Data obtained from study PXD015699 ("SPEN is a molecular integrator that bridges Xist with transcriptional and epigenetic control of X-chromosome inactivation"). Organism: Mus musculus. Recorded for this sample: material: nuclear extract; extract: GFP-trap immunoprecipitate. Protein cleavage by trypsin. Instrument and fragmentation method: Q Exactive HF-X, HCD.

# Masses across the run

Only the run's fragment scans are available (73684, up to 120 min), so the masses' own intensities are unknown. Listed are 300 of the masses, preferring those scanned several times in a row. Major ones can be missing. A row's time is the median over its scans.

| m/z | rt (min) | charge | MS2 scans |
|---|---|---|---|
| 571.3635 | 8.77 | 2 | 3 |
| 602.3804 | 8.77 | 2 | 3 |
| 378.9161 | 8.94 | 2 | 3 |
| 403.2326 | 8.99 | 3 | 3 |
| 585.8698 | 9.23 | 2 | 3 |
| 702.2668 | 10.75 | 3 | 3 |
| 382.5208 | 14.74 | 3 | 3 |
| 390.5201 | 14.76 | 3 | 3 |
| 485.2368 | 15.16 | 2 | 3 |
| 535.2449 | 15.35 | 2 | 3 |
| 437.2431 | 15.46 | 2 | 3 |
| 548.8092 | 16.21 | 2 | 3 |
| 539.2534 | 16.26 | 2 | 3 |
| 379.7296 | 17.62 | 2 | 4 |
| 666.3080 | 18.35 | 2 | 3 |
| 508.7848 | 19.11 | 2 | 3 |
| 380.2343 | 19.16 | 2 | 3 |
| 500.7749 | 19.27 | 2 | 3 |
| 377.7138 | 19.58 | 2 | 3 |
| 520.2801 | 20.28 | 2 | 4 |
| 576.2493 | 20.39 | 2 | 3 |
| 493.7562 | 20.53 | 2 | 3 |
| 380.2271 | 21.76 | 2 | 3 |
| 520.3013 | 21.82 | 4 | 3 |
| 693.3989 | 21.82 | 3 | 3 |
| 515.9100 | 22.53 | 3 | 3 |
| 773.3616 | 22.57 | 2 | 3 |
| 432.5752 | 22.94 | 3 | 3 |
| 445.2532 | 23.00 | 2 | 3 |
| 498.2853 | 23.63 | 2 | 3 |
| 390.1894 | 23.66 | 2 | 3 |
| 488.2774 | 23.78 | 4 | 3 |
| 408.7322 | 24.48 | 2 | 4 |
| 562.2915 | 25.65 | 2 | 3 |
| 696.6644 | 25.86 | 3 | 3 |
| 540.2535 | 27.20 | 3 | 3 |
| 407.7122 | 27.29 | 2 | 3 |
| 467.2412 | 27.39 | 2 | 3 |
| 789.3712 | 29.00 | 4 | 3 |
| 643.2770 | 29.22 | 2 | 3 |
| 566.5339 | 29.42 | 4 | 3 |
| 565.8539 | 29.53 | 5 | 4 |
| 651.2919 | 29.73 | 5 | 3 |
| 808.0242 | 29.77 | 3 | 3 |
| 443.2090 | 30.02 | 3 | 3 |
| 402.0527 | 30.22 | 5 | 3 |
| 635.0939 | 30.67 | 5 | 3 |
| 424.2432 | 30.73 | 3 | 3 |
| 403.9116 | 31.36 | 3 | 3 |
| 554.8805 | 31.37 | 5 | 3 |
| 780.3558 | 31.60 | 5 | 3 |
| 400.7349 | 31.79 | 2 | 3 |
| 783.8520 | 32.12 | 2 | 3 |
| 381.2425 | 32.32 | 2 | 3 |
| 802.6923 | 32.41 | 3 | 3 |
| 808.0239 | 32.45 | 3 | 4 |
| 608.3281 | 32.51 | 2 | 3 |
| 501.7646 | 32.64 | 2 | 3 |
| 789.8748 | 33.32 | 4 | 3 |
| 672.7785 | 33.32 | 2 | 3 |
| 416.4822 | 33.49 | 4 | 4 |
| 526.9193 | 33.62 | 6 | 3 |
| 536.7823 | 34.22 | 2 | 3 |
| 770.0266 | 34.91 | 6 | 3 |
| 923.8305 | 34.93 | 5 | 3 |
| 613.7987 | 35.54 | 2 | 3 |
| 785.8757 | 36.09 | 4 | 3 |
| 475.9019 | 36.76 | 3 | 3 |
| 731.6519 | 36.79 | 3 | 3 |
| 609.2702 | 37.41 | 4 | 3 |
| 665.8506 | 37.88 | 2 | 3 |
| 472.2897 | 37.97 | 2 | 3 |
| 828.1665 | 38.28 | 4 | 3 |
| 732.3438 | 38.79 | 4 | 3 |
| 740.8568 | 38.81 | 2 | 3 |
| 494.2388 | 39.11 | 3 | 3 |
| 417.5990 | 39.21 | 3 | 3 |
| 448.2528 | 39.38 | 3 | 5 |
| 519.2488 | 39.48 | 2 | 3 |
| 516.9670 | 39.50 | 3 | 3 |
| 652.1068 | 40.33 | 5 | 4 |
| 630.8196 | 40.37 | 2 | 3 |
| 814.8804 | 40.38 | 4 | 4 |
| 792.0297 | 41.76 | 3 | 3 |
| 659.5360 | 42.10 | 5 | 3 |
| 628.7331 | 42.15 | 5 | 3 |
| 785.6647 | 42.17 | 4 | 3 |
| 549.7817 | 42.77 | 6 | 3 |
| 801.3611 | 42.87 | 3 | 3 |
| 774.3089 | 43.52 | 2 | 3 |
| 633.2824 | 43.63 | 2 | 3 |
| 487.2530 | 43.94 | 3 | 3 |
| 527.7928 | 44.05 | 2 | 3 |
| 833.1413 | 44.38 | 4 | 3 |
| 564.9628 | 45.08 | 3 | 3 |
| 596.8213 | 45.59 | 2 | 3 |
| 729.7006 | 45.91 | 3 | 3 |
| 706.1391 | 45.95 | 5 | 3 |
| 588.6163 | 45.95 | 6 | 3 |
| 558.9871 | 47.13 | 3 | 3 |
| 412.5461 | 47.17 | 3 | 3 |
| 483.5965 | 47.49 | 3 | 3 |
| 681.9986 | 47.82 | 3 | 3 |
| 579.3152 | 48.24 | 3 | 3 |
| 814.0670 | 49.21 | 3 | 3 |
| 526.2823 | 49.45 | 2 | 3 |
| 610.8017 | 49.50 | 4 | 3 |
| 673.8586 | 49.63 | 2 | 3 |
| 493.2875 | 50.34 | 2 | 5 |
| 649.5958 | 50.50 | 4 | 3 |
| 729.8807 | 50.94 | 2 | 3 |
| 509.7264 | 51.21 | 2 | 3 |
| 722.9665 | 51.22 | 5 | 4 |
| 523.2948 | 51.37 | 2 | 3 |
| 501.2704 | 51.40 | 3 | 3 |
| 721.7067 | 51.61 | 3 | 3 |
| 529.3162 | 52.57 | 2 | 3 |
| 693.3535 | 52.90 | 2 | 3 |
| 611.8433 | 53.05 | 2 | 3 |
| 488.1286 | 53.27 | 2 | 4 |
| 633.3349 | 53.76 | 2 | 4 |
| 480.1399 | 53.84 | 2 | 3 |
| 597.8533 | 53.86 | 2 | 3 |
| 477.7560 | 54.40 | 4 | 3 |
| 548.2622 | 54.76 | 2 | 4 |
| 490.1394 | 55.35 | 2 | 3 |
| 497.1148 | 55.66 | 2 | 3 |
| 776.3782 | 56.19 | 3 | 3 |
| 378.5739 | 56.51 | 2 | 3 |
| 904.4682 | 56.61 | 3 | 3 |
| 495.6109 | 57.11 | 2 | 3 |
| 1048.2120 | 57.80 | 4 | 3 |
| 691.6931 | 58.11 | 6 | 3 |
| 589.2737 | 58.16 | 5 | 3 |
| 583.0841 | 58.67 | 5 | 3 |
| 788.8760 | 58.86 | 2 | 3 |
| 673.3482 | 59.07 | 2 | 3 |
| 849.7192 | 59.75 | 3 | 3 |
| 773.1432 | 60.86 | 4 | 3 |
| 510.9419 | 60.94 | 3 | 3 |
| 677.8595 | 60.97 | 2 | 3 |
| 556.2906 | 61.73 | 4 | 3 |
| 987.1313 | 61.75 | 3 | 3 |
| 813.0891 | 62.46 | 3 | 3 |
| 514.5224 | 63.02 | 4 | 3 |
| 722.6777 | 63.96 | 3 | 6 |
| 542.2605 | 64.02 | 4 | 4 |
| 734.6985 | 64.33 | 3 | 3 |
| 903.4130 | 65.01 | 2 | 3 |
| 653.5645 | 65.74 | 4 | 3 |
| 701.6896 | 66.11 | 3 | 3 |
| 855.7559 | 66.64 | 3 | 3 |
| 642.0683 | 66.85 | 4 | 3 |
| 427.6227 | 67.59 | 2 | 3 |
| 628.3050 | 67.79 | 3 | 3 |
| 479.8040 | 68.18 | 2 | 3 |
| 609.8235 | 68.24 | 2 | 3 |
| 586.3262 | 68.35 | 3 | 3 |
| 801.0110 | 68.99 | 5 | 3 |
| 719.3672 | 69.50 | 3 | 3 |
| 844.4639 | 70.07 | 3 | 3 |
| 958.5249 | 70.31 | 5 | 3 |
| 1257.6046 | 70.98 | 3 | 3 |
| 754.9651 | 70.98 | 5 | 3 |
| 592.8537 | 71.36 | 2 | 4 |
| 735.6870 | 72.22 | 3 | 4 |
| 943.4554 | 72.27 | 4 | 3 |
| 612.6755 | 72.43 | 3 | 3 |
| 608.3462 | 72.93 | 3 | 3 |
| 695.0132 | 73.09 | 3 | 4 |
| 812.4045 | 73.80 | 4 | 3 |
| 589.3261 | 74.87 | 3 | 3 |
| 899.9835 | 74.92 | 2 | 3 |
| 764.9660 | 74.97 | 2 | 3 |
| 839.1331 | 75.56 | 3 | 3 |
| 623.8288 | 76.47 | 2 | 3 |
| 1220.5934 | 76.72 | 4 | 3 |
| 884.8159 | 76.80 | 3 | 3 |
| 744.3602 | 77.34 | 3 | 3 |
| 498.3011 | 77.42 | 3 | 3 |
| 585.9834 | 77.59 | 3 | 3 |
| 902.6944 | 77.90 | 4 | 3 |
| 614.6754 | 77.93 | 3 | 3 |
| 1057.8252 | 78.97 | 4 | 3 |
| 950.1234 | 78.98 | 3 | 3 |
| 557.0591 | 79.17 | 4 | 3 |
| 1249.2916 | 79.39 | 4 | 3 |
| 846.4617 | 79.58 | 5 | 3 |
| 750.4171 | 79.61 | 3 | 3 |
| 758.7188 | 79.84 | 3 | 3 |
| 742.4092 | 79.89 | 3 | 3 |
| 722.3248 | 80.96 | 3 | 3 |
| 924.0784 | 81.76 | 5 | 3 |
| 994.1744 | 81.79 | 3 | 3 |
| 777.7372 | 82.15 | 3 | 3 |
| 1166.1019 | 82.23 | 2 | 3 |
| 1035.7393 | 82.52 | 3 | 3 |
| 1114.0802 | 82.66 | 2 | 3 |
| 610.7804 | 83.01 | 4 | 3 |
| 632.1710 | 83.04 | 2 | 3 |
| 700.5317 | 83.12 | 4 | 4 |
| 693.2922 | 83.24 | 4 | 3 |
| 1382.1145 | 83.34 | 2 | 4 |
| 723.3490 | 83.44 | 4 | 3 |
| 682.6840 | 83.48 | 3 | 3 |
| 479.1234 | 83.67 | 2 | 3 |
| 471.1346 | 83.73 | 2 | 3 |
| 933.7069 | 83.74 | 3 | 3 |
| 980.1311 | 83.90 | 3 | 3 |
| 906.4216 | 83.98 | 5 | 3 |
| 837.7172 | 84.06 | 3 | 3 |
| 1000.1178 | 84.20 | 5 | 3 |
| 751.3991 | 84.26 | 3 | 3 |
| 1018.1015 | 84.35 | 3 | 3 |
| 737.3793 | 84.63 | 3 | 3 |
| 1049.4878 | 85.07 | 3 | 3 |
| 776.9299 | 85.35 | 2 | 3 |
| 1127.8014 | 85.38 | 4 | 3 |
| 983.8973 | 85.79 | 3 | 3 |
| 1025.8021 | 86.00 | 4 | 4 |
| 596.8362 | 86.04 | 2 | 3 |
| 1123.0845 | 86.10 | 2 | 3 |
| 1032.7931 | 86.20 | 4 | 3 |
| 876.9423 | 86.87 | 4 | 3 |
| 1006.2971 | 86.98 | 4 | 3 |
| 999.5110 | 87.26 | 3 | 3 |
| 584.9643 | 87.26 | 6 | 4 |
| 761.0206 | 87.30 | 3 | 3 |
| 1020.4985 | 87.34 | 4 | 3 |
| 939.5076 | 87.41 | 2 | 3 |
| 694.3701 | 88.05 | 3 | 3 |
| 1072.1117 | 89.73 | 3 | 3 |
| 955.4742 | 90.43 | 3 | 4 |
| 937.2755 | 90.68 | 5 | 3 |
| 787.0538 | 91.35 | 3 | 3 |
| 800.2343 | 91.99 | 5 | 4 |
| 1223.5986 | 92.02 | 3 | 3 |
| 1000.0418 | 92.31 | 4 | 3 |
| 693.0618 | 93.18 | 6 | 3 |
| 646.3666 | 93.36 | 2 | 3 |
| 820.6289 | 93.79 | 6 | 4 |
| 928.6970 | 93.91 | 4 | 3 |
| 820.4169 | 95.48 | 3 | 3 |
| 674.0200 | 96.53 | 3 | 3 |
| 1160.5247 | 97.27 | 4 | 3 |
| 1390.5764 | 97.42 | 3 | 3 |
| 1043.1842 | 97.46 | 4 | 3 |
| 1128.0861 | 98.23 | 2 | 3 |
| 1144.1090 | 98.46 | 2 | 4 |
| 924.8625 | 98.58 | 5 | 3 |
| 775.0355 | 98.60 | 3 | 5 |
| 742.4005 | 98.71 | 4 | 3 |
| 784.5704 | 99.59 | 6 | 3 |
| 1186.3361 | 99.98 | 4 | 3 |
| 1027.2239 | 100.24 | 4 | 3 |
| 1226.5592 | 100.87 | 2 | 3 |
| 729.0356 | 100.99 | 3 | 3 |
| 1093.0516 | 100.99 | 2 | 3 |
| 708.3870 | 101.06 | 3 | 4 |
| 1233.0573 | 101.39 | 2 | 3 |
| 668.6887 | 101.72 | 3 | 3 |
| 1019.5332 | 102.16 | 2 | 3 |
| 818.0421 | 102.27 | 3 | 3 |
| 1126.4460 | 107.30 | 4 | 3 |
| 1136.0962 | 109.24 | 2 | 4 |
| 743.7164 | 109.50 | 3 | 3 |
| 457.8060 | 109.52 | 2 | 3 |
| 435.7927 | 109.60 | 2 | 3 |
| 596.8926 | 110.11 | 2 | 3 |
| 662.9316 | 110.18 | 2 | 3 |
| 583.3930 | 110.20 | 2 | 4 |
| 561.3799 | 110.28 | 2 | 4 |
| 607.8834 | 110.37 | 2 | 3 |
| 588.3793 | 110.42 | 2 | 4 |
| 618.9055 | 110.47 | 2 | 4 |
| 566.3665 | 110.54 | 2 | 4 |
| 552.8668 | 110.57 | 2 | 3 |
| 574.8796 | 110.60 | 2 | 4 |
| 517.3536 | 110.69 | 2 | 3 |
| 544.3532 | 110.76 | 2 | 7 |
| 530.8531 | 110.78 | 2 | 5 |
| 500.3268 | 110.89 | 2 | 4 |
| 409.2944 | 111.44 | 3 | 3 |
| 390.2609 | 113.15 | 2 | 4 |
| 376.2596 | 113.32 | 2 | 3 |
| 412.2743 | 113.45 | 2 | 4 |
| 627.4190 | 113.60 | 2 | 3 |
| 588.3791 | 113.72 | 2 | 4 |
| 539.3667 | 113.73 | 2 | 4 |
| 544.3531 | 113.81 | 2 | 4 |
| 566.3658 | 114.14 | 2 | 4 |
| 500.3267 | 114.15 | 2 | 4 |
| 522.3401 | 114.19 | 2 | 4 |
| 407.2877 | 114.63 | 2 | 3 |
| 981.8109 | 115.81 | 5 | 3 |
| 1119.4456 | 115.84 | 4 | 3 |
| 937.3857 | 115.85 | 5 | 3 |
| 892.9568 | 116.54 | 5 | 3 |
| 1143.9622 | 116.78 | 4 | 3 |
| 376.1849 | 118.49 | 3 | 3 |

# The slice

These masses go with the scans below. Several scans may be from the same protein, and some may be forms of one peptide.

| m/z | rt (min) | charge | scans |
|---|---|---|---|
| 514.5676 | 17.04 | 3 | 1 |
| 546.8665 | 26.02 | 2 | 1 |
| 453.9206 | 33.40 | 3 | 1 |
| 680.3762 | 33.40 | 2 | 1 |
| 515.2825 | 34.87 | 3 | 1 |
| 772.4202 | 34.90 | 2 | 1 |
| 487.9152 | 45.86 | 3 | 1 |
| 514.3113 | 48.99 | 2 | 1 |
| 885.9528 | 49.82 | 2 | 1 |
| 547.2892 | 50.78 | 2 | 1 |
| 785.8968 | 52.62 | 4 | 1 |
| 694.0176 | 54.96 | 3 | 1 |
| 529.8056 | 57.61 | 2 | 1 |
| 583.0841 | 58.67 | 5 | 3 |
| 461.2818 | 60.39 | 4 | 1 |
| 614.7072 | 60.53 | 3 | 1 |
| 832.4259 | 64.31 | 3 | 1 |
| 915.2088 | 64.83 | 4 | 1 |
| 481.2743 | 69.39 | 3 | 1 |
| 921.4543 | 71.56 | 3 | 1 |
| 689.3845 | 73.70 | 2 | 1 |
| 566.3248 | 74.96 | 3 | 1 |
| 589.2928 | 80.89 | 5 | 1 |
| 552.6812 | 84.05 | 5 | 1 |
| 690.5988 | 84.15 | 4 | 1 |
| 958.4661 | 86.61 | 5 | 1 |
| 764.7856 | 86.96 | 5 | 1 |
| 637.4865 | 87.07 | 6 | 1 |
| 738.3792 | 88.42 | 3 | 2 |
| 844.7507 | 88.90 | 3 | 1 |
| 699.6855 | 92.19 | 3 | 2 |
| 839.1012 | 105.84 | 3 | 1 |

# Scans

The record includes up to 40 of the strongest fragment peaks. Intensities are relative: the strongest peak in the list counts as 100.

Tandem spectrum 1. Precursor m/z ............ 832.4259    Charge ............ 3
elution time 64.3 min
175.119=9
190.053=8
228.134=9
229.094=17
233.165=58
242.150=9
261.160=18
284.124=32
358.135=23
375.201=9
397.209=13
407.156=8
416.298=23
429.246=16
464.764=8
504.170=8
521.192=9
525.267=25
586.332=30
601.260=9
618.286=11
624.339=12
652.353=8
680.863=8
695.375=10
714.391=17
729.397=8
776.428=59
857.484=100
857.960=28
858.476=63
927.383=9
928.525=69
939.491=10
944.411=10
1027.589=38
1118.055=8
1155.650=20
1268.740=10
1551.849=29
Explained peaks: [(416.298, "y3 +LRK"), (857.484, "y7"), (429.246, "y7 2+"), (928.525, "y8 +A"), (464.764, "y8 2+"), (1027.589, "y9 +V"), (1155.650, "y10 +Q"), (1268.740, "y11 +L"), (1551.849, "y14 +PAD"), (776.428, "y14 2+"), (857.960, "y15 2+ +Y"), (939.491, "y16 2+ +Y"), (1118.055, "y19 2+ +NNE"), (261.160, "b2 +FI"), (375.201, "b3 +N"), (618.286, "b5 +NE"), (944.411, "b7 +YY"), (601.260, "b5-NH3"), (927.383, "b7-NH3"), (233.165, "a2"), (228.134, "int(IN)"), (229.094, "int(NN)"), (242.150, "int(LQ)"), (284.124, "int(PAD)"), (358.135, "int(NNE)"), (397.209, "int(PADL)"), (407.156, "int(NEY)"), (525.267, "int(PADLQ)"), (624.339, "int(PADLQV)")]
Candidates, best first:
  FINNEYYPADLQVAPTQDLRK, 0.99
From: Small subunit processome component 20 homolog (Utp20, Q5XG71)

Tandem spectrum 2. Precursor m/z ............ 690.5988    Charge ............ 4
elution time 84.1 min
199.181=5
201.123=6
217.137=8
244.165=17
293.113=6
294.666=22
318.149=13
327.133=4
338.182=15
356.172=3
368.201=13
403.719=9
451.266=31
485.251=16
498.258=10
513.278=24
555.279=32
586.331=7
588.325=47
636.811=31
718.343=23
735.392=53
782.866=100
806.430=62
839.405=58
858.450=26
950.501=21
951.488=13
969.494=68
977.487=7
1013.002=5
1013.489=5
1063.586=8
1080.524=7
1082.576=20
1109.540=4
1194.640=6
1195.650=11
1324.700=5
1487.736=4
Explained peaks: [(338.182, "y2 +YR"), (451.266, "y3 +I"), (588.325, "y4 +H"), (294.666, "y4 2+"), (735.392, "y5 +F"), (368.201, "y5 2+"), (806.430, "y6 +A"), (403.719, "y6 2+"), (969.494, "y7 +Y"), (485.251, "y7 2+"), (1082.576, "y8 +L"), (1324.700, "y10 +EL"), (513.278, "b5"), (858.450, "b8 +LMT"), (498.258, "b9 2+ +H"), (555.279, "b10 2+ +N"), (636.811, "b11 2+ +Y"), (718.343, "b12 2+ +Y"), (782.866, "b13 2+ +E"), (839.405, "b14 2+ +L"), (977.487, "b16 2+ +LY"), (1013.002, "b17 2+ +A"), (293.113, "int(YE)"), (327.133, "int(YY)"), (356.172, "int(AFH)")]
Candidates, best first:
  ARAVDLMTHNYYELLYAFHIYR, 0.99
From: Nuclear pore complex protein Nup160 (Nup160, Q9Z0W3)

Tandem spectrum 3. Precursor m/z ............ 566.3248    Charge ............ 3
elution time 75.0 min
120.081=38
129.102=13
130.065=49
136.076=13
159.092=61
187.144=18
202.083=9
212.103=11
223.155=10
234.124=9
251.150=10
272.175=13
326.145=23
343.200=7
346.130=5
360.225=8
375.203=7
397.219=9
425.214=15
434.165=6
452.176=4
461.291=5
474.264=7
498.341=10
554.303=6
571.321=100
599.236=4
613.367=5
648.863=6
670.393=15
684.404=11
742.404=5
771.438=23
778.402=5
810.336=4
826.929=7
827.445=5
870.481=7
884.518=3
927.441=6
Explained peaks: [(272.175, "y2 +PR"), (498.341, "y4 +IL"), (613.367, "y5 +D"), (670.393, "y6 +G"), (771.438, "y7 +T"), (884.518, "y8 +I"), (343.200, "b3 +TIQ"), (742.404, "b7"), (187.144, "a2")]
Candidates, best first:
  TIQTIQGAITGDILPR, 0.99
From: Small subunit processome component 20 homolog (Utp20, Q5XG71)

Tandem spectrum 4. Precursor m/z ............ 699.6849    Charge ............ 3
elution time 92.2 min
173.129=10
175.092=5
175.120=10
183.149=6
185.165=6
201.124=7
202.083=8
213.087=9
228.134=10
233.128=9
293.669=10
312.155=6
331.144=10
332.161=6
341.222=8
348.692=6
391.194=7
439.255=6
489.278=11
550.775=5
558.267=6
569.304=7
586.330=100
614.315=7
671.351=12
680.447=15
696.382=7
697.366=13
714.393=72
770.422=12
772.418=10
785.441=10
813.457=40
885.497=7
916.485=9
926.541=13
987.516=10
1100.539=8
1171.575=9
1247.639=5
Explained peaks: [(714.393, "y6"), (785.441, "y7 +A"), (916.485, "y8 +M"), (987.516, "y9 +A"), (1247.639, "y11 +PY"), (201.124, "b2 +SL"), (696.382, "y6-H2O"), (697.366, "y6-NH3"), (312.155, "b3-NH3"), (173.129, "a2"), (332.161, "int(PYA)"), (439.255, "int(PILD)")]
Candidates, best first:
  SLQNYIMPYAMAPILDEK, 0.90
From: Small subunit processome component 20 homolog (Utp20, Q5XG71)

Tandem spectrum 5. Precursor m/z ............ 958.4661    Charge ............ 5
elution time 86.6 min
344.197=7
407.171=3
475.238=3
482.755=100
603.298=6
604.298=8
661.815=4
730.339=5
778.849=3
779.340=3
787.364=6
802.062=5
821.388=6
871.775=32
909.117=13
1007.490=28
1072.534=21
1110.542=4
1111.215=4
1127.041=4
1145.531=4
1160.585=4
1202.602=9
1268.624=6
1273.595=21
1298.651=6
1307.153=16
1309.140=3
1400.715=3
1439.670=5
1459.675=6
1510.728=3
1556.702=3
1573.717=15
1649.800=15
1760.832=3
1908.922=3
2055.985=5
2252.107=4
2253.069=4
Explained peaks: [(482.755, "y7 2+"), (604.298, "y9 2+ +QD"), (661.815, "y10 2+ +D"), (1307.153, "y21 2+"), (871.775, "y21 3+"), (1072.534, "y26 3+"), (1110.542, "y27 3+ +N"), (1145.531, "b10"), (1273.595, "b11 +Q"), (1459.675, "b12 +W"), (730.339, "b12 2+"), (1573.717, "b13 +N"), (787.364, "b13 2+"), (1298.651, "y21-NH3 2+"), (1556.702, "b13-NH3"), (778.849, "b13-NH3 2+"), (344.197, "int(PVF)"), (407.171, "int(FMQ)"), (475.238, "int(PVFM)"), (603.298, "int(PVFMQ)")]
Candidates, best first:
  YINFEHNVAGQWNPVFMQPLPEEEIVIRDDQDPREMYLR, 0.60
From: Nuclear pore complex protein Nup160 (Nup160, Q9Z0W3), if the peptide is right

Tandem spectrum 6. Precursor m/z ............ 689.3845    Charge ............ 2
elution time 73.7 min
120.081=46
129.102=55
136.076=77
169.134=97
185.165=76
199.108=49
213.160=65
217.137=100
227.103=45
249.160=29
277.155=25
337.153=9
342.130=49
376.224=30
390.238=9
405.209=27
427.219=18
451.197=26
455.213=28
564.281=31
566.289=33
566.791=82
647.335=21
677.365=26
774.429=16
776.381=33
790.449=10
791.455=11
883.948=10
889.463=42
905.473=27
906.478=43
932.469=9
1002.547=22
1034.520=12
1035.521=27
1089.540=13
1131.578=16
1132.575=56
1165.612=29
Explained peaks: [(405.209, "y4"), (647.335, "y6 +LE"), (776.381, "y7 +E"), (889.463, "y8 +L"), (1002.547, "y9 +L"), (1165.612, "y10 +Y"), (213.160, "b2 +VL"), (376.224, "b3 +Y"), (129.102, "y1-H2O"), (185.165, "a2"), (390.238, "int(LYL)"), (136.076, "Imm-Y")]
Candidates, best first:
  VLYLLELESGNK, 0.99
From: Small subunit processome component 20 homolog (Utp20, Q5XG71)
Apparently also in the isolation window: IMPEDIIINCSK (2+), giving y3 337.153, y4 451.197, y5 564.281, y6 677.365, y7 790.449, y8 905.473, y9 1034.520, y10 1131.578

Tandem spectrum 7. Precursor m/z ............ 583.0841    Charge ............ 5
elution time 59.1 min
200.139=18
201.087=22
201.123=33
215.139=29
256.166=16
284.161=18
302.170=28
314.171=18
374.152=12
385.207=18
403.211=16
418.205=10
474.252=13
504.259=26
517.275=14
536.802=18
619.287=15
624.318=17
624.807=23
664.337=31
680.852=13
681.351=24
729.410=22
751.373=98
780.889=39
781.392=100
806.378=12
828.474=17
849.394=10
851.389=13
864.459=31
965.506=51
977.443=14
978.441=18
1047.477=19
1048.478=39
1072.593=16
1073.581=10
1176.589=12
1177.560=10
Explained peaks: [(664.337, "y6"), (864.459, "y8 +SL"), (681.351, "y14 2+"), (1073.581, "y22 2+"), (201.087, "b2 +EA"), (1048.478, "b11"), (1176.589, "y12-NH3")]
Candidates, best first:
  EAGCSSETGLLPGSIFAPSGANSLLDMASK via the M+1 peak, 0.60
From: Pre-mRNA-splicing factor CWC25 homolog (Cwc25, Q9DBF7), if the peptide is right

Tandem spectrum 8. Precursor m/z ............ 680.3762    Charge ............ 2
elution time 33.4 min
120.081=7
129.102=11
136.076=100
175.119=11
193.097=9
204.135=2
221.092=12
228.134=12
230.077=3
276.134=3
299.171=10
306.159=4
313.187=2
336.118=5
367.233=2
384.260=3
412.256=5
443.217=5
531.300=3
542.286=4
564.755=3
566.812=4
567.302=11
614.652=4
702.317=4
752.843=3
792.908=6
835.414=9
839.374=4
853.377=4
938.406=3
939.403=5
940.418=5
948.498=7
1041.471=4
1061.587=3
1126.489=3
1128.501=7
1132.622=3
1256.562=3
Explained peaks: [(204.135, "y2 +GK"), (835.414, "y8"), (948.498, "y9 +L"), (1061.587, "y10 +L"), (531.300, "y10 2+"), (1132.622, "y11 +A"), (566.812, "y11 2+"), (228.134, "b3 +GAV"), (299.171, "b4 +A"), (412.256, "b5 +L"), (129.102, "y1-H2O"), (384.260, "a5")]
Candidates, best first:
  GAVALLSEKEASGK, 0.90
From: Round spermatid basic protein 1-like (Rsbn1l, D3Z0K6)
Apparently also in the isolation window: YGDGGSTFQSTTGHCVHMR (3+), giving y1 175.119, b2 221.092, y2 306.159, b3 336.118, y3 443.217, y4 542.286, y7 839.374, y8 940.418, y9 1041.471, y10 1128.501, y11 1256.562

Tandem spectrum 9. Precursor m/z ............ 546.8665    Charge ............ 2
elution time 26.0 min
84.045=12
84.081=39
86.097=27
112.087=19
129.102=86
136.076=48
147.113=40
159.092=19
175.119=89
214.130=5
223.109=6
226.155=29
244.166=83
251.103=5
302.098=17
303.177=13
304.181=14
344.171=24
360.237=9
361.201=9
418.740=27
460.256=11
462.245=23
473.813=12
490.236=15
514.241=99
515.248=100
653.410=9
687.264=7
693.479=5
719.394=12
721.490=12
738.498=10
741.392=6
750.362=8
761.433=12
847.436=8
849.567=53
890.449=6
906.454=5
Explained peaks: none made
Candidates, best first: no reliable match

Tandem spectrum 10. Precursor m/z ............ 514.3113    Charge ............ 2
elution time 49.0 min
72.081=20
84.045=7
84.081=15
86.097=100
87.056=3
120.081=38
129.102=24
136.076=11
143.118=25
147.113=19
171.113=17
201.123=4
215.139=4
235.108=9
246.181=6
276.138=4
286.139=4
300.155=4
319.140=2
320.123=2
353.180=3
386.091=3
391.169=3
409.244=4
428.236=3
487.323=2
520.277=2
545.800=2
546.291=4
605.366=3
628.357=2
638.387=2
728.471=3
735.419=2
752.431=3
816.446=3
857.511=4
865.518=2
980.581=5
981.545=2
Explained peaks: [(147.113, "y1 +K"), (246.181, "y2 +V"), (487.323, "y4 +LQ"), (728.471, "y6 +LQ"), (857.511, "y7 +E"), (171.113, "b2 +AV"), (300.155, "b3 +E"), (129.102, "y1-H2O"), (143.118, "a2"), (72.081, "Imm-V"), (84.045, "Imm-E-H2O"), (84.081, "Imm-K-NH3"), (86.097, "Imm-L/I")]
Candidates, best first:
  AVELQLQVK, 0.99
From: RNA polymerase II-associated protein 3 (Rpap3, Q9D706)
Apparently also in the isolation window: LGDFQDLNTKYVK (3+), giving b3 286.139, y3 409.244, y5 638.387, y6 752.431, y7 865.518

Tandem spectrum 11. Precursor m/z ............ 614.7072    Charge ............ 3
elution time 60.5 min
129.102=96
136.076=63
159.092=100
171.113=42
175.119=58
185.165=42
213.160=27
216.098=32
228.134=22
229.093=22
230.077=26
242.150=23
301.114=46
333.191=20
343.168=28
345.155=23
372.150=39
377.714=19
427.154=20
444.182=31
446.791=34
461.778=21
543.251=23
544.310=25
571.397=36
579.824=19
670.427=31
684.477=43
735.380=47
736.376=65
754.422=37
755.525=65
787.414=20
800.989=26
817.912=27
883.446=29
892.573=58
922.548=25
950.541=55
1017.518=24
Explained peaks: [(175.119, "y1 +R"), (571.397, "y5"), (684.477, "y6 +I"), (892.573, "y8 +HA"), (446.791, "y8 2+"), (800.989, "y14 2+"), (242.150, "b2 +LQ"), (754.422, "b6"), (377.714, "b6 2+"), (950.541, "b8 +PV"), (544.310, "b9 2+ +H"), (579.824, "b10 2+ +A"), (922.548, "a8")]
Candidates, best first:
  LQEIRNPVHAIGLLIR, 0.90
From: Nuclear pore complex protein Nup160 (Nup160, Q9Z0W3)

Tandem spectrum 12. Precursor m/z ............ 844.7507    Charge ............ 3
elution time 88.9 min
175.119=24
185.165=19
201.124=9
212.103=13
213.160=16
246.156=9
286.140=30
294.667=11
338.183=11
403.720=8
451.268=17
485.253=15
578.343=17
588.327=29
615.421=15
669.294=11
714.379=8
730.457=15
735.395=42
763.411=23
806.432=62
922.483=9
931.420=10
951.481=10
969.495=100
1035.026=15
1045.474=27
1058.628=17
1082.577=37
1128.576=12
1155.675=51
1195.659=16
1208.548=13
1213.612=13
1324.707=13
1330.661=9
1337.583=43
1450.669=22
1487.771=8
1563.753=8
Against scan 2, the neutral mass is about 227.14 Da lighter. Shared peaks include scan 2's y4 2+, y5, y6, y6 2+, y7, y7 2+, y8 and y10. Shifted by that mass, divided by the ion's charge: scan 2's b5 to 286.140 (b3 here), b13 2+ to 669.294 (b11 2+ here).
Explained peaks: [(175.119, "y1 +R"), (338.183, "y2 +Y"), (451.268, "y3 +I"), (588.327, "y4 +H"), (294.667, "y4 2+"), (735.395, "y5 +F"), (806.432, "y6 +A"), (403.720, "y6 2+"), (969.495, "y7 +Y"), (485.253, "y7 2+"), (1082.577, "y8 +L"), (1195.659, "y9 +L"), (1324.707, "y10 +E"), (1487.771, "y11 +Y"), (951.481, "y14 2+ +HNY"), (286.140, "b3 +AVD"), (1045.474, "b9"), (1208.548, "b10 +Y"), (1337.583, "b11 +E"), (669.294, "b11 2+"), (1450.669, "b12 +L"), (1563.753, "b13 +L")]
Candidates, best first:
  AVDLMTHNYYELLYAFHIYR, 0.99
From: Nuclear pore complex protein Nup160 (Nup160, Q9Z0W3)

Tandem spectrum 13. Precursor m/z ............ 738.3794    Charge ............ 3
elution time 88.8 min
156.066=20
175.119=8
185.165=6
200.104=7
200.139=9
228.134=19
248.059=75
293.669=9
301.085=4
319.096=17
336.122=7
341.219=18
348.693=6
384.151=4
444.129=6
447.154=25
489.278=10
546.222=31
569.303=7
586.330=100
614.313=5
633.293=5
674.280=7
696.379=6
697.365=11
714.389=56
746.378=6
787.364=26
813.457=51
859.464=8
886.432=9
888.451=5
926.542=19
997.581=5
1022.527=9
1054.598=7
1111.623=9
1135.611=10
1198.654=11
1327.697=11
Explained peaks: none made
Candidates, best first: no reliable match

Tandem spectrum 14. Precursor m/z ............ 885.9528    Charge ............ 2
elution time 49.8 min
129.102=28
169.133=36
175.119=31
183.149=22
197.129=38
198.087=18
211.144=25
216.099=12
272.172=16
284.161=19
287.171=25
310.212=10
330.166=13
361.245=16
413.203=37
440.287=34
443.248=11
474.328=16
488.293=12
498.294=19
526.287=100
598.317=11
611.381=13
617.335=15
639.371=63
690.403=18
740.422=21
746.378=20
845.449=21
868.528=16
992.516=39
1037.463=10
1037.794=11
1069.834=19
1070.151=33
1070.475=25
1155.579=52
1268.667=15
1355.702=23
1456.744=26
Explained peaks: [(488.293, "y4"), (617.335, "y5 +E"), (746.378, "y6 +E"), (845.449, "y7 +V"), (992.516, "y8 +F"), (1155.579, "y9 +Y"), (1268.667, "y10 +L"), (1355.702, "y11 +S"), (1456.744, "y12 +T"), (216.099, "b3 +ASG"), (129.102, "y1-H2O"), (198.087, "b3-H2O"), (598.317, "b7-H2O")]
Candidates, best first:
  ASGVTSLYFVEEGQRK, 0.99
From: tRNA (uracil-5-)-methyltransferase homolog A (Trmt2a, Q8BNV1)

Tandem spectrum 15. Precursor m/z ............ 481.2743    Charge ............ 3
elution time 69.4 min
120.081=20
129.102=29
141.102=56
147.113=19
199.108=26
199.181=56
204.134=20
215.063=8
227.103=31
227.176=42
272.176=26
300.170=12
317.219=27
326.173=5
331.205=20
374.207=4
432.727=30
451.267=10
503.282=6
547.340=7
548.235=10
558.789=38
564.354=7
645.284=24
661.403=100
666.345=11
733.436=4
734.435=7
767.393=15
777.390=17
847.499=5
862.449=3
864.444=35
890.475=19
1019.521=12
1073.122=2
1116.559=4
Explained peaks: [(147.113, "y1 +K"), (547.340, "y4 +IMR"), (777.390, "y6 +DD"), (890.475, "y7 +I"), (1019.521, "y8 +E"), (1116.559, "y9 +P"), (558.789, "y9 2+"), (227.176, "b2 +LL"), (129.102, "y1-H2O"), (199.181, "a2"), (326.173, "int(VPE)")]
Candidates, best first:
  LLVPEIDDIMRK, 0.99
From: Small subunit processome component 20 homolog (Utp20, Q5XG71)

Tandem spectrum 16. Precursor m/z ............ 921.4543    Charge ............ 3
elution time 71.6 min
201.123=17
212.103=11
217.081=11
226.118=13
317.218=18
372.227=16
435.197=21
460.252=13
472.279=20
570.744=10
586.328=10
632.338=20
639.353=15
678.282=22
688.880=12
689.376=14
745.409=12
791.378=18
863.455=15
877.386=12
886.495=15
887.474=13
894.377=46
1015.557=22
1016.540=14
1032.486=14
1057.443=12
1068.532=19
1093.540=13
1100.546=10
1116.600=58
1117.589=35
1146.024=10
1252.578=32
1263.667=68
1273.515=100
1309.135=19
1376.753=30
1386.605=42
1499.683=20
Explained peaks: [(317.218, "y3 +GIK"), (1015.557, "y9"), (1116.600, "y10 +T"), (1263.667, "y11 +F"), (632.338, "y11 2+"), (1376.753, "y12 +L"), (688.880, "y12 2+"), (1100.546, "y19 2+"), (435.197, "b3 +RYD"), (678.282, "b5 +QD"), (791.378, "b6 +L"), (894.377, "b7 +C"), (1057.443, "b8 +Y"), (1273.515, "b10 +TD"), (1386.605, "b11 +I"), (1499.683, "b12 +L"), (570.744, "b9-H2O 2+"), (217.081, "int(TD)"), (689.376, "y12 2+ M+1")]
Candidates, best first:
  RYDQDLCYTDILFTEQERGVGIK, 0.99
From: 116 kDa U5 small nuclear ribonucleoprotein component (Eftud2, O08810)

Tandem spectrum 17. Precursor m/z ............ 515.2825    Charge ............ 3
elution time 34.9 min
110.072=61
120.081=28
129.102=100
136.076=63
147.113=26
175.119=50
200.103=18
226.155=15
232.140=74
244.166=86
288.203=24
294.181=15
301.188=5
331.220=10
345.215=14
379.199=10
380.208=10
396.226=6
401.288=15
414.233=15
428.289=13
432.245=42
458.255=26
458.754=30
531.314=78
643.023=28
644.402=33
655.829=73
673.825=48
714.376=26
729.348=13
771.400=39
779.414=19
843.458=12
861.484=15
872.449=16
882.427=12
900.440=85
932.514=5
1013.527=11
Explained peaks: [(147.113, "y1 +K"), (244.166, "y2 +P"), (345.215, "y3 +T"), (432.245, "y4 +S"), (531.314, "y5 +V"), (644.402, "y6 +I"), (714.376, "b6"), (771.400, "b7 +G"), (900.440, "b8 +E"), (1013.527, "b9 +I"), (129.102, "y1-H2O"), (226.155, "y2-H2O"), (414.233, "y4-H2O"), (882.427, "b8-H2O"), (872.449, "a8")]
Candidates, best first:
  LIRSEDGEIVSTPK, 0.99
From: Nuclear pore complex protein Nup160 (Nup160, Q9Z0W3)

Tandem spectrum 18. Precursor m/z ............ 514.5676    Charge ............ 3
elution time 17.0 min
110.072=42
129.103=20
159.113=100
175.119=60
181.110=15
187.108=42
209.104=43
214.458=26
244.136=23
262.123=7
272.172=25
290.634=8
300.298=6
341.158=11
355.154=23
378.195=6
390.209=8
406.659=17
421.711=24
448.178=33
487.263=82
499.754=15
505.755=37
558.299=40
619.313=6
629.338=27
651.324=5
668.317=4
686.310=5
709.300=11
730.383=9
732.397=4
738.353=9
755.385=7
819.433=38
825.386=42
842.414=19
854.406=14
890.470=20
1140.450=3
Explained peaks: [(175.119, "y1 +R"), (390.209, "y3 +TN"), (487.263, "y4 +P"), (244.136, "y4 2+"), (558.299, "y5 +A"), (629.338, "y6 +A"), (730.383, "y7 +T"), (262.123, "b4 2+"), (290.634, "b5 2+ +G"), (709.300, "b6 +E"), (355.154, "b6 2+"), (406.659, "b7 2+ +C"), (448.178, "b8-H2O 2+"), (110.072, "Imm-H")]
Candidates, best first:
  RNHDGECTAAPTNR, 0.99
From: Nuclear pore complex protein Nup160 (Nup160, Q9Z0W3)

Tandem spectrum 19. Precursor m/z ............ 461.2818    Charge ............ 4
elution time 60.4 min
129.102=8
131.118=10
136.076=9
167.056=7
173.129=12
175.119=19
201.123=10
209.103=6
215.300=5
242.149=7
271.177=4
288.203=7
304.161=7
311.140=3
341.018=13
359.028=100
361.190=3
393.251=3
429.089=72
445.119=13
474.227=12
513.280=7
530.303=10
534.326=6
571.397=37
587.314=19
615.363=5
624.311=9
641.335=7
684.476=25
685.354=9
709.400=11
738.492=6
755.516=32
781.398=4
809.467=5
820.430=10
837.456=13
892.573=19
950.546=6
Same neutral mass as scan 11, at another charge and at about the same time. Shared peaks include scan 11's b2, b8, y1, y5, y6 and y8.
Explained peaks: [(175.119, "y1 +R"), (288.203, "y2 +I"), (571.397, "y5 +GLL"), (684.476, "y6 +I"), (755.516, "y7 +A"), (892.573, "y8 +H"), (534.326, "y14 3+"), (242.149, "b2 +LQ"), (950.546, "b8"), (271.177, "y2-NH3"), (738.492, "y7-NH3"), (513.280, "int(EIRN)")]
Candidates, best first:
  LQEIRNPVHAIGLLIR, 0.90
From: Nuclear pore complex protein Nup160 (Nup160, Q9Z0W3)
Apparently also in the isolation window: SRTELLEYFVK (3+), giving y3 393.251, b4 474.227, b5 587.314, y5 685.354

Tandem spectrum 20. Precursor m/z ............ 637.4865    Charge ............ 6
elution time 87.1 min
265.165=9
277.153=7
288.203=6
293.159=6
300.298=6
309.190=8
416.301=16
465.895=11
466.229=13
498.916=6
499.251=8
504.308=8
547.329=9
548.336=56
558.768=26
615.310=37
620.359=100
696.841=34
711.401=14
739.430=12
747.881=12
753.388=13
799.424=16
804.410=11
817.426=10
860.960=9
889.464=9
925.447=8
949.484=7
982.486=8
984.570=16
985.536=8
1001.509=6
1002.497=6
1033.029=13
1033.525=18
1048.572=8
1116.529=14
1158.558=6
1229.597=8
Explained peaks: [(416.301, "y3 +LRK"), (799.424, "y6 +MHD"), (1001.509, "y8 +CV"), (1116.529, "y9 +D"), (558.768, "y9 2+"), (1229.597, "y10 +L"), (615.310, "y10 2+"), (696.841, "y11 2+ +Y"), (753.388, "y12 2+ +L"), (925.447, "y16 2+")]
Candidates, best first:
  SYPSLTTKVEESGEHVILGTGELYLDCVMHDLRK, 0.60
From: 116 kDa U5 small nuclear ribonucleoprotein component (Eftud2, O08810), if the peptide is right

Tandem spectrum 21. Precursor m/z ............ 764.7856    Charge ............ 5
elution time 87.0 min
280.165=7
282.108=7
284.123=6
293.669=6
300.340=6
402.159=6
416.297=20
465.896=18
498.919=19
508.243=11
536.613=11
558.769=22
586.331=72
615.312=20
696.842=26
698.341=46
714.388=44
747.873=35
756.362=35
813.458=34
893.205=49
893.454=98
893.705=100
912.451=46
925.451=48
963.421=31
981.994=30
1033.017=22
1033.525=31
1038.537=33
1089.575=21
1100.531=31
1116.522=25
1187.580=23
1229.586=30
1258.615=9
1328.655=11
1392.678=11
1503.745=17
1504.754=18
Explained peaks: [(416.297, "y3 +LRK"), (1116.522, "y9"), (558.769, "y9 2+"), (615.312, "y10 2+ +L"), (1392.678, "y11 +Y"), (696.842, "y11 2+"), (925.451, "y16 2+"), (981.994, "y17 2+ +L"), (1038.537, "y18 2+ +I")]
Candidates, best first:
  SYPSLTTKVEESGEHVILGTGELYLDCVMHDLRK, 0.60
From: 116 kDa U5 small nuclear ribonucleoprotein component (Eftud2, O08810), if the peptide is right

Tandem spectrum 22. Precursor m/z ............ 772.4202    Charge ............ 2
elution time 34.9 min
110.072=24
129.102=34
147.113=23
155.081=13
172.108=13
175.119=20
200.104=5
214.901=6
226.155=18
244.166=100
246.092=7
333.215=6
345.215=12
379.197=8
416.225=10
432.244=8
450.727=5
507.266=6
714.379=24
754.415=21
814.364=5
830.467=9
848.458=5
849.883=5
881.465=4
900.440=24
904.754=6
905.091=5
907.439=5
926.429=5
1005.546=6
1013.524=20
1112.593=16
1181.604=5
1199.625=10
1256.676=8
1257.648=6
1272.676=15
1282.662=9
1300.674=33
The same neutral mass as scan 17, at another charge and at about the same time. Shared peaks include scan 17's b6, b8, b9, y1, y2, y3 and y4.
Explained peaks: [(147.113, "y1 +K"), (244.166, "y2 +P"), (345.215, "y3 +T"), (432.244, "y4 +S"), (830.467, "y8"), (714.379, "b6"), (900.440, "b8 +GE"), (450.727, "b8 2+"), (1013.524, "b9 +I"), (507.266, "b9 2+"), (1112.593, "b10 +V"), (1199.625, "b11 +S"), (1300.674, "b12 +T"), (129.102, "y1-H2O"), (226.155, "y2-H2O"), (1282.662, "b12-H2O"), (1272.676, "a12")]
Candidates, best first:
  LIRSEDGEIVSTPK, 0.99
From: Nuclear pore complex protein Nup160 (Nup160, Q9Z0W3)

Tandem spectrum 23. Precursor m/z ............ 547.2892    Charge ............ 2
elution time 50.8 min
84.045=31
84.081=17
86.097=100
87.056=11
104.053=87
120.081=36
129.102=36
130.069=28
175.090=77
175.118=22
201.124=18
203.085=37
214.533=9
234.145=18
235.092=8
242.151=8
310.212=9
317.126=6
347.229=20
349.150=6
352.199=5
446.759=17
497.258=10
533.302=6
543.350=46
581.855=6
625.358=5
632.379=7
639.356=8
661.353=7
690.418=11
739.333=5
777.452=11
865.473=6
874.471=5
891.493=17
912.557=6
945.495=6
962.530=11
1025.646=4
Explained peaks: [(234.145, "y2 +SK"), (347.229, "y3 +L"), (543.350, "y5 +PV"), (690.418, "y6 +F"), (777.452, "y7 +S"), (891.493, "y8 +N"), (962.530, "y9 +A"), (203.085, "b2 +MA"), (317.126, "b3 +N"), (129.102, "y1-H2O"), (874.471, "y8-NH3"), (945.495, "y9-NH3"), (175.090, "a2"), (201.124, "int(LS)"), (310.212, "int(PVL)"), (349.150, "int(NSF)"), (84.081, "Imm-K-NH3"), (86.097, "Imm-L/I"), (87.056, "Imm-N"), (104.053, "Imm-M"), (120.081, "Imm-F")]
Candidates, best first:
  MANSFPVLSK, 0.99
From: Pre-mRNA-splicing factor CWC25 homolog (Cwc25, Q9DBF7)

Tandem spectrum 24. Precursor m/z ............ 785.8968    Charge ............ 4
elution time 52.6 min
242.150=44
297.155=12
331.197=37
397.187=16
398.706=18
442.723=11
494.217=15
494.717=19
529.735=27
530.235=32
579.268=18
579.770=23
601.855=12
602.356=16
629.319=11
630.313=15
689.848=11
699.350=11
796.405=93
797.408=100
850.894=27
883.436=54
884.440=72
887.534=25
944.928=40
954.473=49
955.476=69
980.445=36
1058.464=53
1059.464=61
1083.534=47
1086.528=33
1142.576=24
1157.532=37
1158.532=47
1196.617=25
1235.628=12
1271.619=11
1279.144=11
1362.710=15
Explained peaks: [(331.197, "y3 +PSK"), (1362.710, "y13"), (1142.576, "y22 2+"), (1279.144, "y25 2+ +SSV"), (242.150, "b3 +GIA"), (1235.628, "b14")]
Candidates, best first:
  GIASGPTSSVLGAHTENQASSDSVLSDKLPSK, 0.60
From: Round spermatid basic protein 1-like (Rsbn1l, D3Z0K6), if the peptide is right

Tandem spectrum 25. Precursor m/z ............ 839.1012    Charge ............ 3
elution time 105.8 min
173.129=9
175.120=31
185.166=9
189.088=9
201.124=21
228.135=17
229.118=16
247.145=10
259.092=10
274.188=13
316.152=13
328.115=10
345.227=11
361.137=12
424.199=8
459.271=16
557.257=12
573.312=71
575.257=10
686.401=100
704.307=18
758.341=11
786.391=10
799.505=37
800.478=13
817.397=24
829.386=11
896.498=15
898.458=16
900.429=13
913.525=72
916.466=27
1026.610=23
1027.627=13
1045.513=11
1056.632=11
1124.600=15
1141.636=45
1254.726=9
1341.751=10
Explained peaks: [(175.120, "y1 +R"), (274.188, "y2 +V"), (345.227, "y3 +A"), (459.271, "y4 +N"), (573.312, "y5 +N"), (686.401, "y6 +L"), (913.525, "y8 +NL"), (1026.610, "y9 +L"), (1141.636, "y10 +D"), (1254.726, "y11 +L"), (1341.751, "y12 +S"), (189.088, "b2 +TS"), (361.137, "b4 +GD"), (704.307, "b7 +TLE"), (817.397, "b8 +L"), (916.466, "b9 +V"), (1045.513, "b10 +E"), (896.498, "y8-NH3"), (1124.600, "y10-NH3"), (557.257, "b6-H2O"), (898.458, "b9-H2O"), (173.129, "int(SL-CO)"), (201.124, "int(SL)"), (228.135, "int(LN)"), (229.118, "int(VE)"), (259.092, "int(EE)"), (316.152, "int(SLD)")]
Candidates, best first:
  TSGDTLELVEESLDLNLLNNAVR, 0.99
From: Nuclear pore complex protein Nup160 (Nup160, Q9Z0W3)

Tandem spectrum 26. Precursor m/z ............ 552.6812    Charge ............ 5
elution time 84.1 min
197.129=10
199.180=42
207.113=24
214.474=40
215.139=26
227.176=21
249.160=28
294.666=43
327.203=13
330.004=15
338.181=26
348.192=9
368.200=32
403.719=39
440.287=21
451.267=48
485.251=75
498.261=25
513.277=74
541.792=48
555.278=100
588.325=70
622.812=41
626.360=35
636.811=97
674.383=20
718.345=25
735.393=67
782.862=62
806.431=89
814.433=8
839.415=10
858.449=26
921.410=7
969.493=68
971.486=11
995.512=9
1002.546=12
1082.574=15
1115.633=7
Same neutral mass as scan 2, at another charge and at about the same time. The peaks in common include that scan's y4 2+, y5, y5 2+, y6, y6 2+, y7, y7 2+ and y8.
Explained peaks: [(338.181, "y2 +YR"), (451.267, "y3 +I"), (588.325, "y4 +H"), (294.666, "y4 2+"), (735.393, "y5 +F"), (368.200, "y5 2+"), (806.431, "y6 +A"), (403.719, "y6 2+"), (969.493, "y7 +Y"), (485.251, "y7 2+"), (1082.574, "y8 +L"), (541.792, "y8 2+"), (513.277, "b5"), (626.360, "b6 +L"), (858.449, "b8 +MT"), (995.512, "b9 +H"), (498.261, "b9 2+"), (555.278, "b10 2+ +N"), (636.811, "b11 2+ +Y"), (718.345, "b12 2+ +Y"), (782.862, "b13 2+ +E"), (199.180, "int(LL-CO)"), (227.176, "int(LL)"), (348.192, "int(LYA)")]
Candidates, best first:
  ARAVDLMTHNYYELLYAFHIYR, 0.99
From: Nuclear pore complex protein Nup160 (Nup160, Q9Z0W3)

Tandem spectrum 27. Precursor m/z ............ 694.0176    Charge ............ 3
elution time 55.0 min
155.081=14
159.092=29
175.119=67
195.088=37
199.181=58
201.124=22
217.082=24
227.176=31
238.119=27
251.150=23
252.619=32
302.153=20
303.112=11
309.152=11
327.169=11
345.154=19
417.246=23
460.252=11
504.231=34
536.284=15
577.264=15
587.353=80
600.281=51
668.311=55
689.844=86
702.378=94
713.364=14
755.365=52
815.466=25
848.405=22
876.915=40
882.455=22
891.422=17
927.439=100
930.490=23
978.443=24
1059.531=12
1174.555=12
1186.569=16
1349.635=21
Explained peaks: [(175.119, "y1 +R"), (668.311, "y6"), (689.844, "y13 2+"), (755.365, "y14 2+ +M"), (848.405, "y15 2+ +W"), (876.915, "y16 2+ +G"), (927.439, "y17 2+ +T"), (227.176, "b2 +LL"), (978.443, "y9-H2O"), (882.455, "b8-H2O"), (199.181, "a2"), (155.081, "int(GP)"), (345.154, "int(TGW)"), (159.092, "Imm-W")]
Candidates, best first:
  LLTGWMPTAIRGDHGPSDR, 0.90
From: Nuclear pore complex protein Nup160 (Nup160, Q9Z0W3)
Apparently also in the isolation window: HGATHVFASKESEITDEDIDGILER (4+), giving b2 195.088, y3 417.246, b5 504.231, y5 587.353, y6 702.378, y7 815.466, y8 930.490, y9 1059.531, y10 1174.555

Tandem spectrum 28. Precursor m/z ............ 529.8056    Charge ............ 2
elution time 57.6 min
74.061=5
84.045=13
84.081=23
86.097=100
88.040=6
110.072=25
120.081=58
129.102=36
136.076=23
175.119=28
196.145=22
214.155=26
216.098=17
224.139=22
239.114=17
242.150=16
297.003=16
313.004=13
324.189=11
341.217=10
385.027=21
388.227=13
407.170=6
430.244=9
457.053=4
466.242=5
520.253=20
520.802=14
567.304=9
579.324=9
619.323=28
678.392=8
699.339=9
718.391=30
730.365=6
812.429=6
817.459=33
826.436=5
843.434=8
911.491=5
Explained peaks: [(175.119, "y1 +R"), (407.170, "y3 +CE"), (520.253, "y4 +L"), (619.323, "y5 +V"), (718.391, "y6 +V"), (817.459, "y7 +V"), (242.150, "b2 +QL"), (341.217, "b3 +V"), (224.139, "b2-H2O"), (324.189, "b3-NH3"), (214.155, "a2"), (520.802, "parent-H2O 2+"), (84.045, "Imm-E-H2O"), (86.097, "Imm-L/I")]
Candidates, best first:
  QLVVVLCER, 0.99
From: Nuclear pore complex protein Nup160 (Nup160, Q9Z0W3)

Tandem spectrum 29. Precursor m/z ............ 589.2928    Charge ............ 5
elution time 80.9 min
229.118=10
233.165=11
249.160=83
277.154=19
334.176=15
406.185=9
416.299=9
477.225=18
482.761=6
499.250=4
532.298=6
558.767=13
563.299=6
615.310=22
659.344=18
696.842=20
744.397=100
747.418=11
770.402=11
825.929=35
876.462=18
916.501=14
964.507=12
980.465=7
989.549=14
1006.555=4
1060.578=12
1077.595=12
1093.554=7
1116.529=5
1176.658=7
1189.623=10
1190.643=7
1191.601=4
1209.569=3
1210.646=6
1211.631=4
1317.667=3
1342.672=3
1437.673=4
Explained peaks: [(416.299, "y3 +LRK"), (1116.529, "y9"), (558.767, "y9 2+"), (615.310, "y10 2+ +L"), (696.842, "y11 2+ +Y"), (229.118, "b2 +VE"), (980.465, "b9"), (1093.554, "b10 +L"), (1437.673, "b14")]
Candidates, best first:
  VEESGEHVILGTGELYLDCVMHDLRK, 0.90
From: 116 kDa U5 small nuclear ribonucleoprotein component (Eftud2, O08810)
Apparently also in the isolation window: LYGLQEALEIAREMK (3+), giving b2 277.154, b3 334.176, y4 563.299, y6 747.418, y7 876.462, y8 989.549, y9 1060.578, y10 1189.623

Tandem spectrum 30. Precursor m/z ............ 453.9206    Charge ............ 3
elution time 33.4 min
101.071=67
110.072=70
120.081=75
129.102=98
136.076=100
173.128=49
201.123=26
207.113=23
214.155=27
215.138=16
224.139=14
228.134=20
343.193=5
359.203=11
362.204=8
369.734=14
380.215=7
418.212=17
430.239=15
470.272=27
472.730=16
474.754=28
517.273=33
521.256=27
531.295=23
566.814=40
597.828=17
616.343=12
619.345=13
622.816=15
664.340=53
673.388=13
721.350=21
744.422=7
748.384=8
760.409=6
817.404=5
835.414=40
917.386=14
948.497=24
Same neutral mass as scan 8, in a different charge state and at about the same time. Shared peaks include that scan's b3, y8, y9, y10 2+ and y11 2+.
Explained peaks: [(362.204, "y4"), (619.345, "y6 +KE"), (748.384, "y7 +E"), (835.414, "y8 +S"), (418.212, "y8 2+"), (948.497, "y9 +L"), (474.754, "y9 2+"), (531.295, "y10 2+ +L"), (566.814, "y11 2+ +A"), (616.343, "y12 2+ +V"), (228.134, "b3 +GAV"), (129.102, "y1-H2O"), (817.404, "y8-H2O"), (101.071, "a2")]
Candidates, best first:
  GAVALLSEKEASGK, 0.99
From: Round spermatid basic protein 1-like (Rsbn1l, D3Z0K6)

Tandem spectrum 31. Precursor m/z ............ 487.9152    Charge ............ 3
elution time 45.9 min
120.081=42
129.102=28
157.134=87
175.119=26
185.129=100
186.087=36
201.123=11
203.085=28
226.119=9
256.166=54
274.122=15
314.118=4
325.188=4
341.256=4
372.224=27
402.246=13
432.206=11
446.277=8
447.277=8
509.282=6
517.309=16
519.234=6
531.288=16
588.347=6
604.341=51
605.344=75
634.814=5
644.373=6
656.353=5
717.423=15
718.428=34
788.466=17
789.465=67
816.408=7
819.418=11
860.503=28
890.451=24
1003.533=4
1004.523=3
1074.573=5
Explained peaks: [(372.224, "y3 +PQK"), (509.282, "y4 +H"), (656.353, "y5 +F"), (819.418, "y6 +Y"), (890.451, "y7 +A"), (1003.533, "y8 +I"), (1074.573, "y9 +A"), (186.087, "b2 +GQ"), (129.102, "y1-H2O"), (120.081, "Imm-F")]
Candidates, best first:
  GQAMAIAYFHPQK, 0.99
From: tRNA (uracil-5-)-methyltransferase homolog A (Trmt2a, Q8BNV1)
Apparently also in the isolation window: LAALSASLAR (2+), giving y1 175.119, b2 185.129, b3 256.166, y5 517.309, y6 604.341, y7 717.423, y8 788.466

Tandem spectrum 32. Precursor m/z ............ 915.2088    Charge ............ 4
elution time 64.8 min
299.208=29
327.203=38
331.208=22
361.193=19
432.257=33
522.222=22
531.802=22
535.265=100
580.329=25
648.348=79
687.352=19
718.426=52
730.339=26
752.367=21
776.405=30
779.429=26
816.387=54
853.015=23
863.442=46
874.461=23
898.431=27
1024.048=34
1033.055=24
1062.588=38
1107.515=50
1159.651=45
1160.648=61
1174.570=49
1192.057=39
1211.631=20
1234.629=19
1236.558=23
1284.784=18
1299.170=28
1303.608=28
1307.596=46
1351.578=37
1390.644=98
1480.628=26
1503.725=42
Explained peaks: [(331.208, "y3 +VGR"), (432.257, "y4 +T"), (535.265, "y5 +C"), (648.348, "y6 +I"), (776.405, "y7 +Q"), (863.442, "y8 +S"), (1107.515, "y10 +ED"), (1236.558, "y11 +E"), (1351.578, "y12 +D"), (1480.628, "y13 +E"), (779.429, "b8"), (1160.648, "b12"), (1033.055, "b20 2+"), (1211.631, "b23 2+ +LED"), (1024.048, "b20-H2O 2+")]
Candidates, best first:
  VLSGTIHAGQPVKVLGENYTLEDEEDSQICTVGR, 0.90
From: 116 kDa U5 small nuclear ribonucleoprotein component (Eftud2, O08810)

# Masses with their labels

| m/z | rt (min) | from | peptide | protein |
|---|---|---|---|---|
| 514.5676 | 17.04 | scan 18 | RNHDGECTAAPTNR | Nup160 |
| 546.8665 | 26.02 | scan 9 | unassigned | - |
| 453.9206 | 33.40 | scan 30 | GAVALLSEKEASGK | Rsbn1l |
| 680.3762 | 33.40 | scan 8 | GAVALLSEKEASGK | Rsbn1l |
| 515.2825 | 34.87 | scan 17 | LIRSEDGEIVSTPK | Nup160 |
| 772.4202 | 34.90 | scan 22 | LIRSEDGEIVSTPK | Nup160 |
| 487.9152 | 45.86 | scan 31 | GQAMAIAYFHPQK | Trmt2a |
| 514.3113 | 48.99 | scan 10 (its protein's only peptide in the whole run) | AVELQLQVK | Rpap3 (rests on one peptide) |
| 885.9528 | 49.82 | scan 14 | ASGVTSLYFVEEGQRK | Trmt2a |
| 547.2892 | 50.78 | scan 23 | MANSFPVLSK | Cwc25 |
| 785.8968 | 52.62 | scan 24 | GIASGPTSSVLGAHTENQASSDSVLSDKLPSK (uncertain) | Rsbn1l, if the peptide is right |
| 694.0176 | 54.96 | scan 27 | LLTGWMPTAIRGDHGPSDR | Nup160 |
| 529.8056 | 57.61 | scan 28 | QLVVVLCER | Nup160 |
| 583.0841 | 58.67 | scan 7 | EAGCSSETGLLPGSIFAPSGANSLLDMASK via the M+1 peak (uncertain) | Cwc25, if the peptide is right |
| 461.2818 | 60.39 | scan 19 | LQEIRNPVHAIGLLIR | Nup160 |
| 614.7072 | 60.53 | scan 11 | LQEIRNPVHAIGLLIR | Nup160 |
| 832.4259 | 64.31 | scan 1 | FINNEYYPADLQVAPTQDLRK | Utp20 |
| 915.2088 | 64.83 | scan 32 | VLSGTIHAGQPVKVLGENYTLEDEEDSQICTVGR | Eftud2 |
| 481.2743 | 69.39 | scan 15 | LLVPEIDDIMRK | Utp20 |
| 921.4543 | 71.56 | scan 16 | RYDQDLCYTDILFTEQERGVGIK | Eftud2 |
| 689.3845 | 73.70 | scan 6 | VLYLLELESGNK | Utp20 |
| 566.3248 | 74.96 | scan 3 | TIQTIQGAITGDILPR | Utp20 |
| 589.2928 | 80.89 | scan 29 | VEESGEHVILGTGELYLDCVMHDLRK | Eftud2 |
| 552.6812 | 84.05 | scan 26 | ARAVDLMTHNYYELLYAFHIYR | Nup160 |
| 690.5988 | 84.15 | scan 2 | ARAVDLMTHNYYELLYAFHIYR | Nup160 |
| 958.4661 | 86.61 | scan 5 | YINFEHNVAGQWNPVFMQPLPEEEIVIRDDQDPREMYLR (uncertain) | Nup160, if the peptide is right |
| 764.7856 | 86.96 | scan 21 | SYPSLTTKVEESGEHVILGTGELYLDCVMHDLRK (uncertain) | Eftud2, if the peptide is right |
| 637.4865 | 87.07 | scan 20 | SYPSLTTKVEESGEHVILGTGELYLDCVMHDLRK (uncertain) | Eftud2, if the peptide is right |
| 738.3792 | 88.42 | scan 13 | unassigned | - |
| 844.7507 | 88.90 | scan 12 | AVDLMTHNYYELLYAFHIYR | Nup160 |
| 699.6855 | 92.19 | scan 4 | SLQNYIMPYAMAPILDEK | Utp20 |
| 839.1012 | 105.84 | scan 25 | TSGDTLELVEESLDLNLLNNAVR | Nup160 |

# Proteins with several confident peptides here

- Scans 1, 3, 4, 6 and 15: 5 peptides of Small subunit processome component 20 homolog (Utp20, Q5XG71). These scans cover residues 849-869, 1607-1624, 1775-1790, 2236-2247 and 2563-2574 of its 2788 residues.
- Scans 2, 11, 12, 17, 18, 19, 22, 25, 26, 27 and 28: 8 peptides of Nuclear pore complex protein Nup160 (Nup160, Q9Z0W3). These scans cover residues 73-95, 232-250, 628-643, 912-925, 1002-1010, 1036-1057 and 1126-1139 of its 1402 residues. Scan 5 may belong here too.
- Scans 14 and 31: 2 peptides of tRNA (uracil-5-)-methyltransferase homolog A (Trmt2a, Q8BNV1). These scans cover residues 314-326 and 350-365 of its 613 residues.
- Scans 16, 29 and 32: 3 peptides of 116 kDa U5 small nuclear ribonucleoprotein component (Eftud2, O08810). These scans cover residues 159-181, 495-528 and 620-645 of its 971 residues. Scans 20 and 21 may belong here too.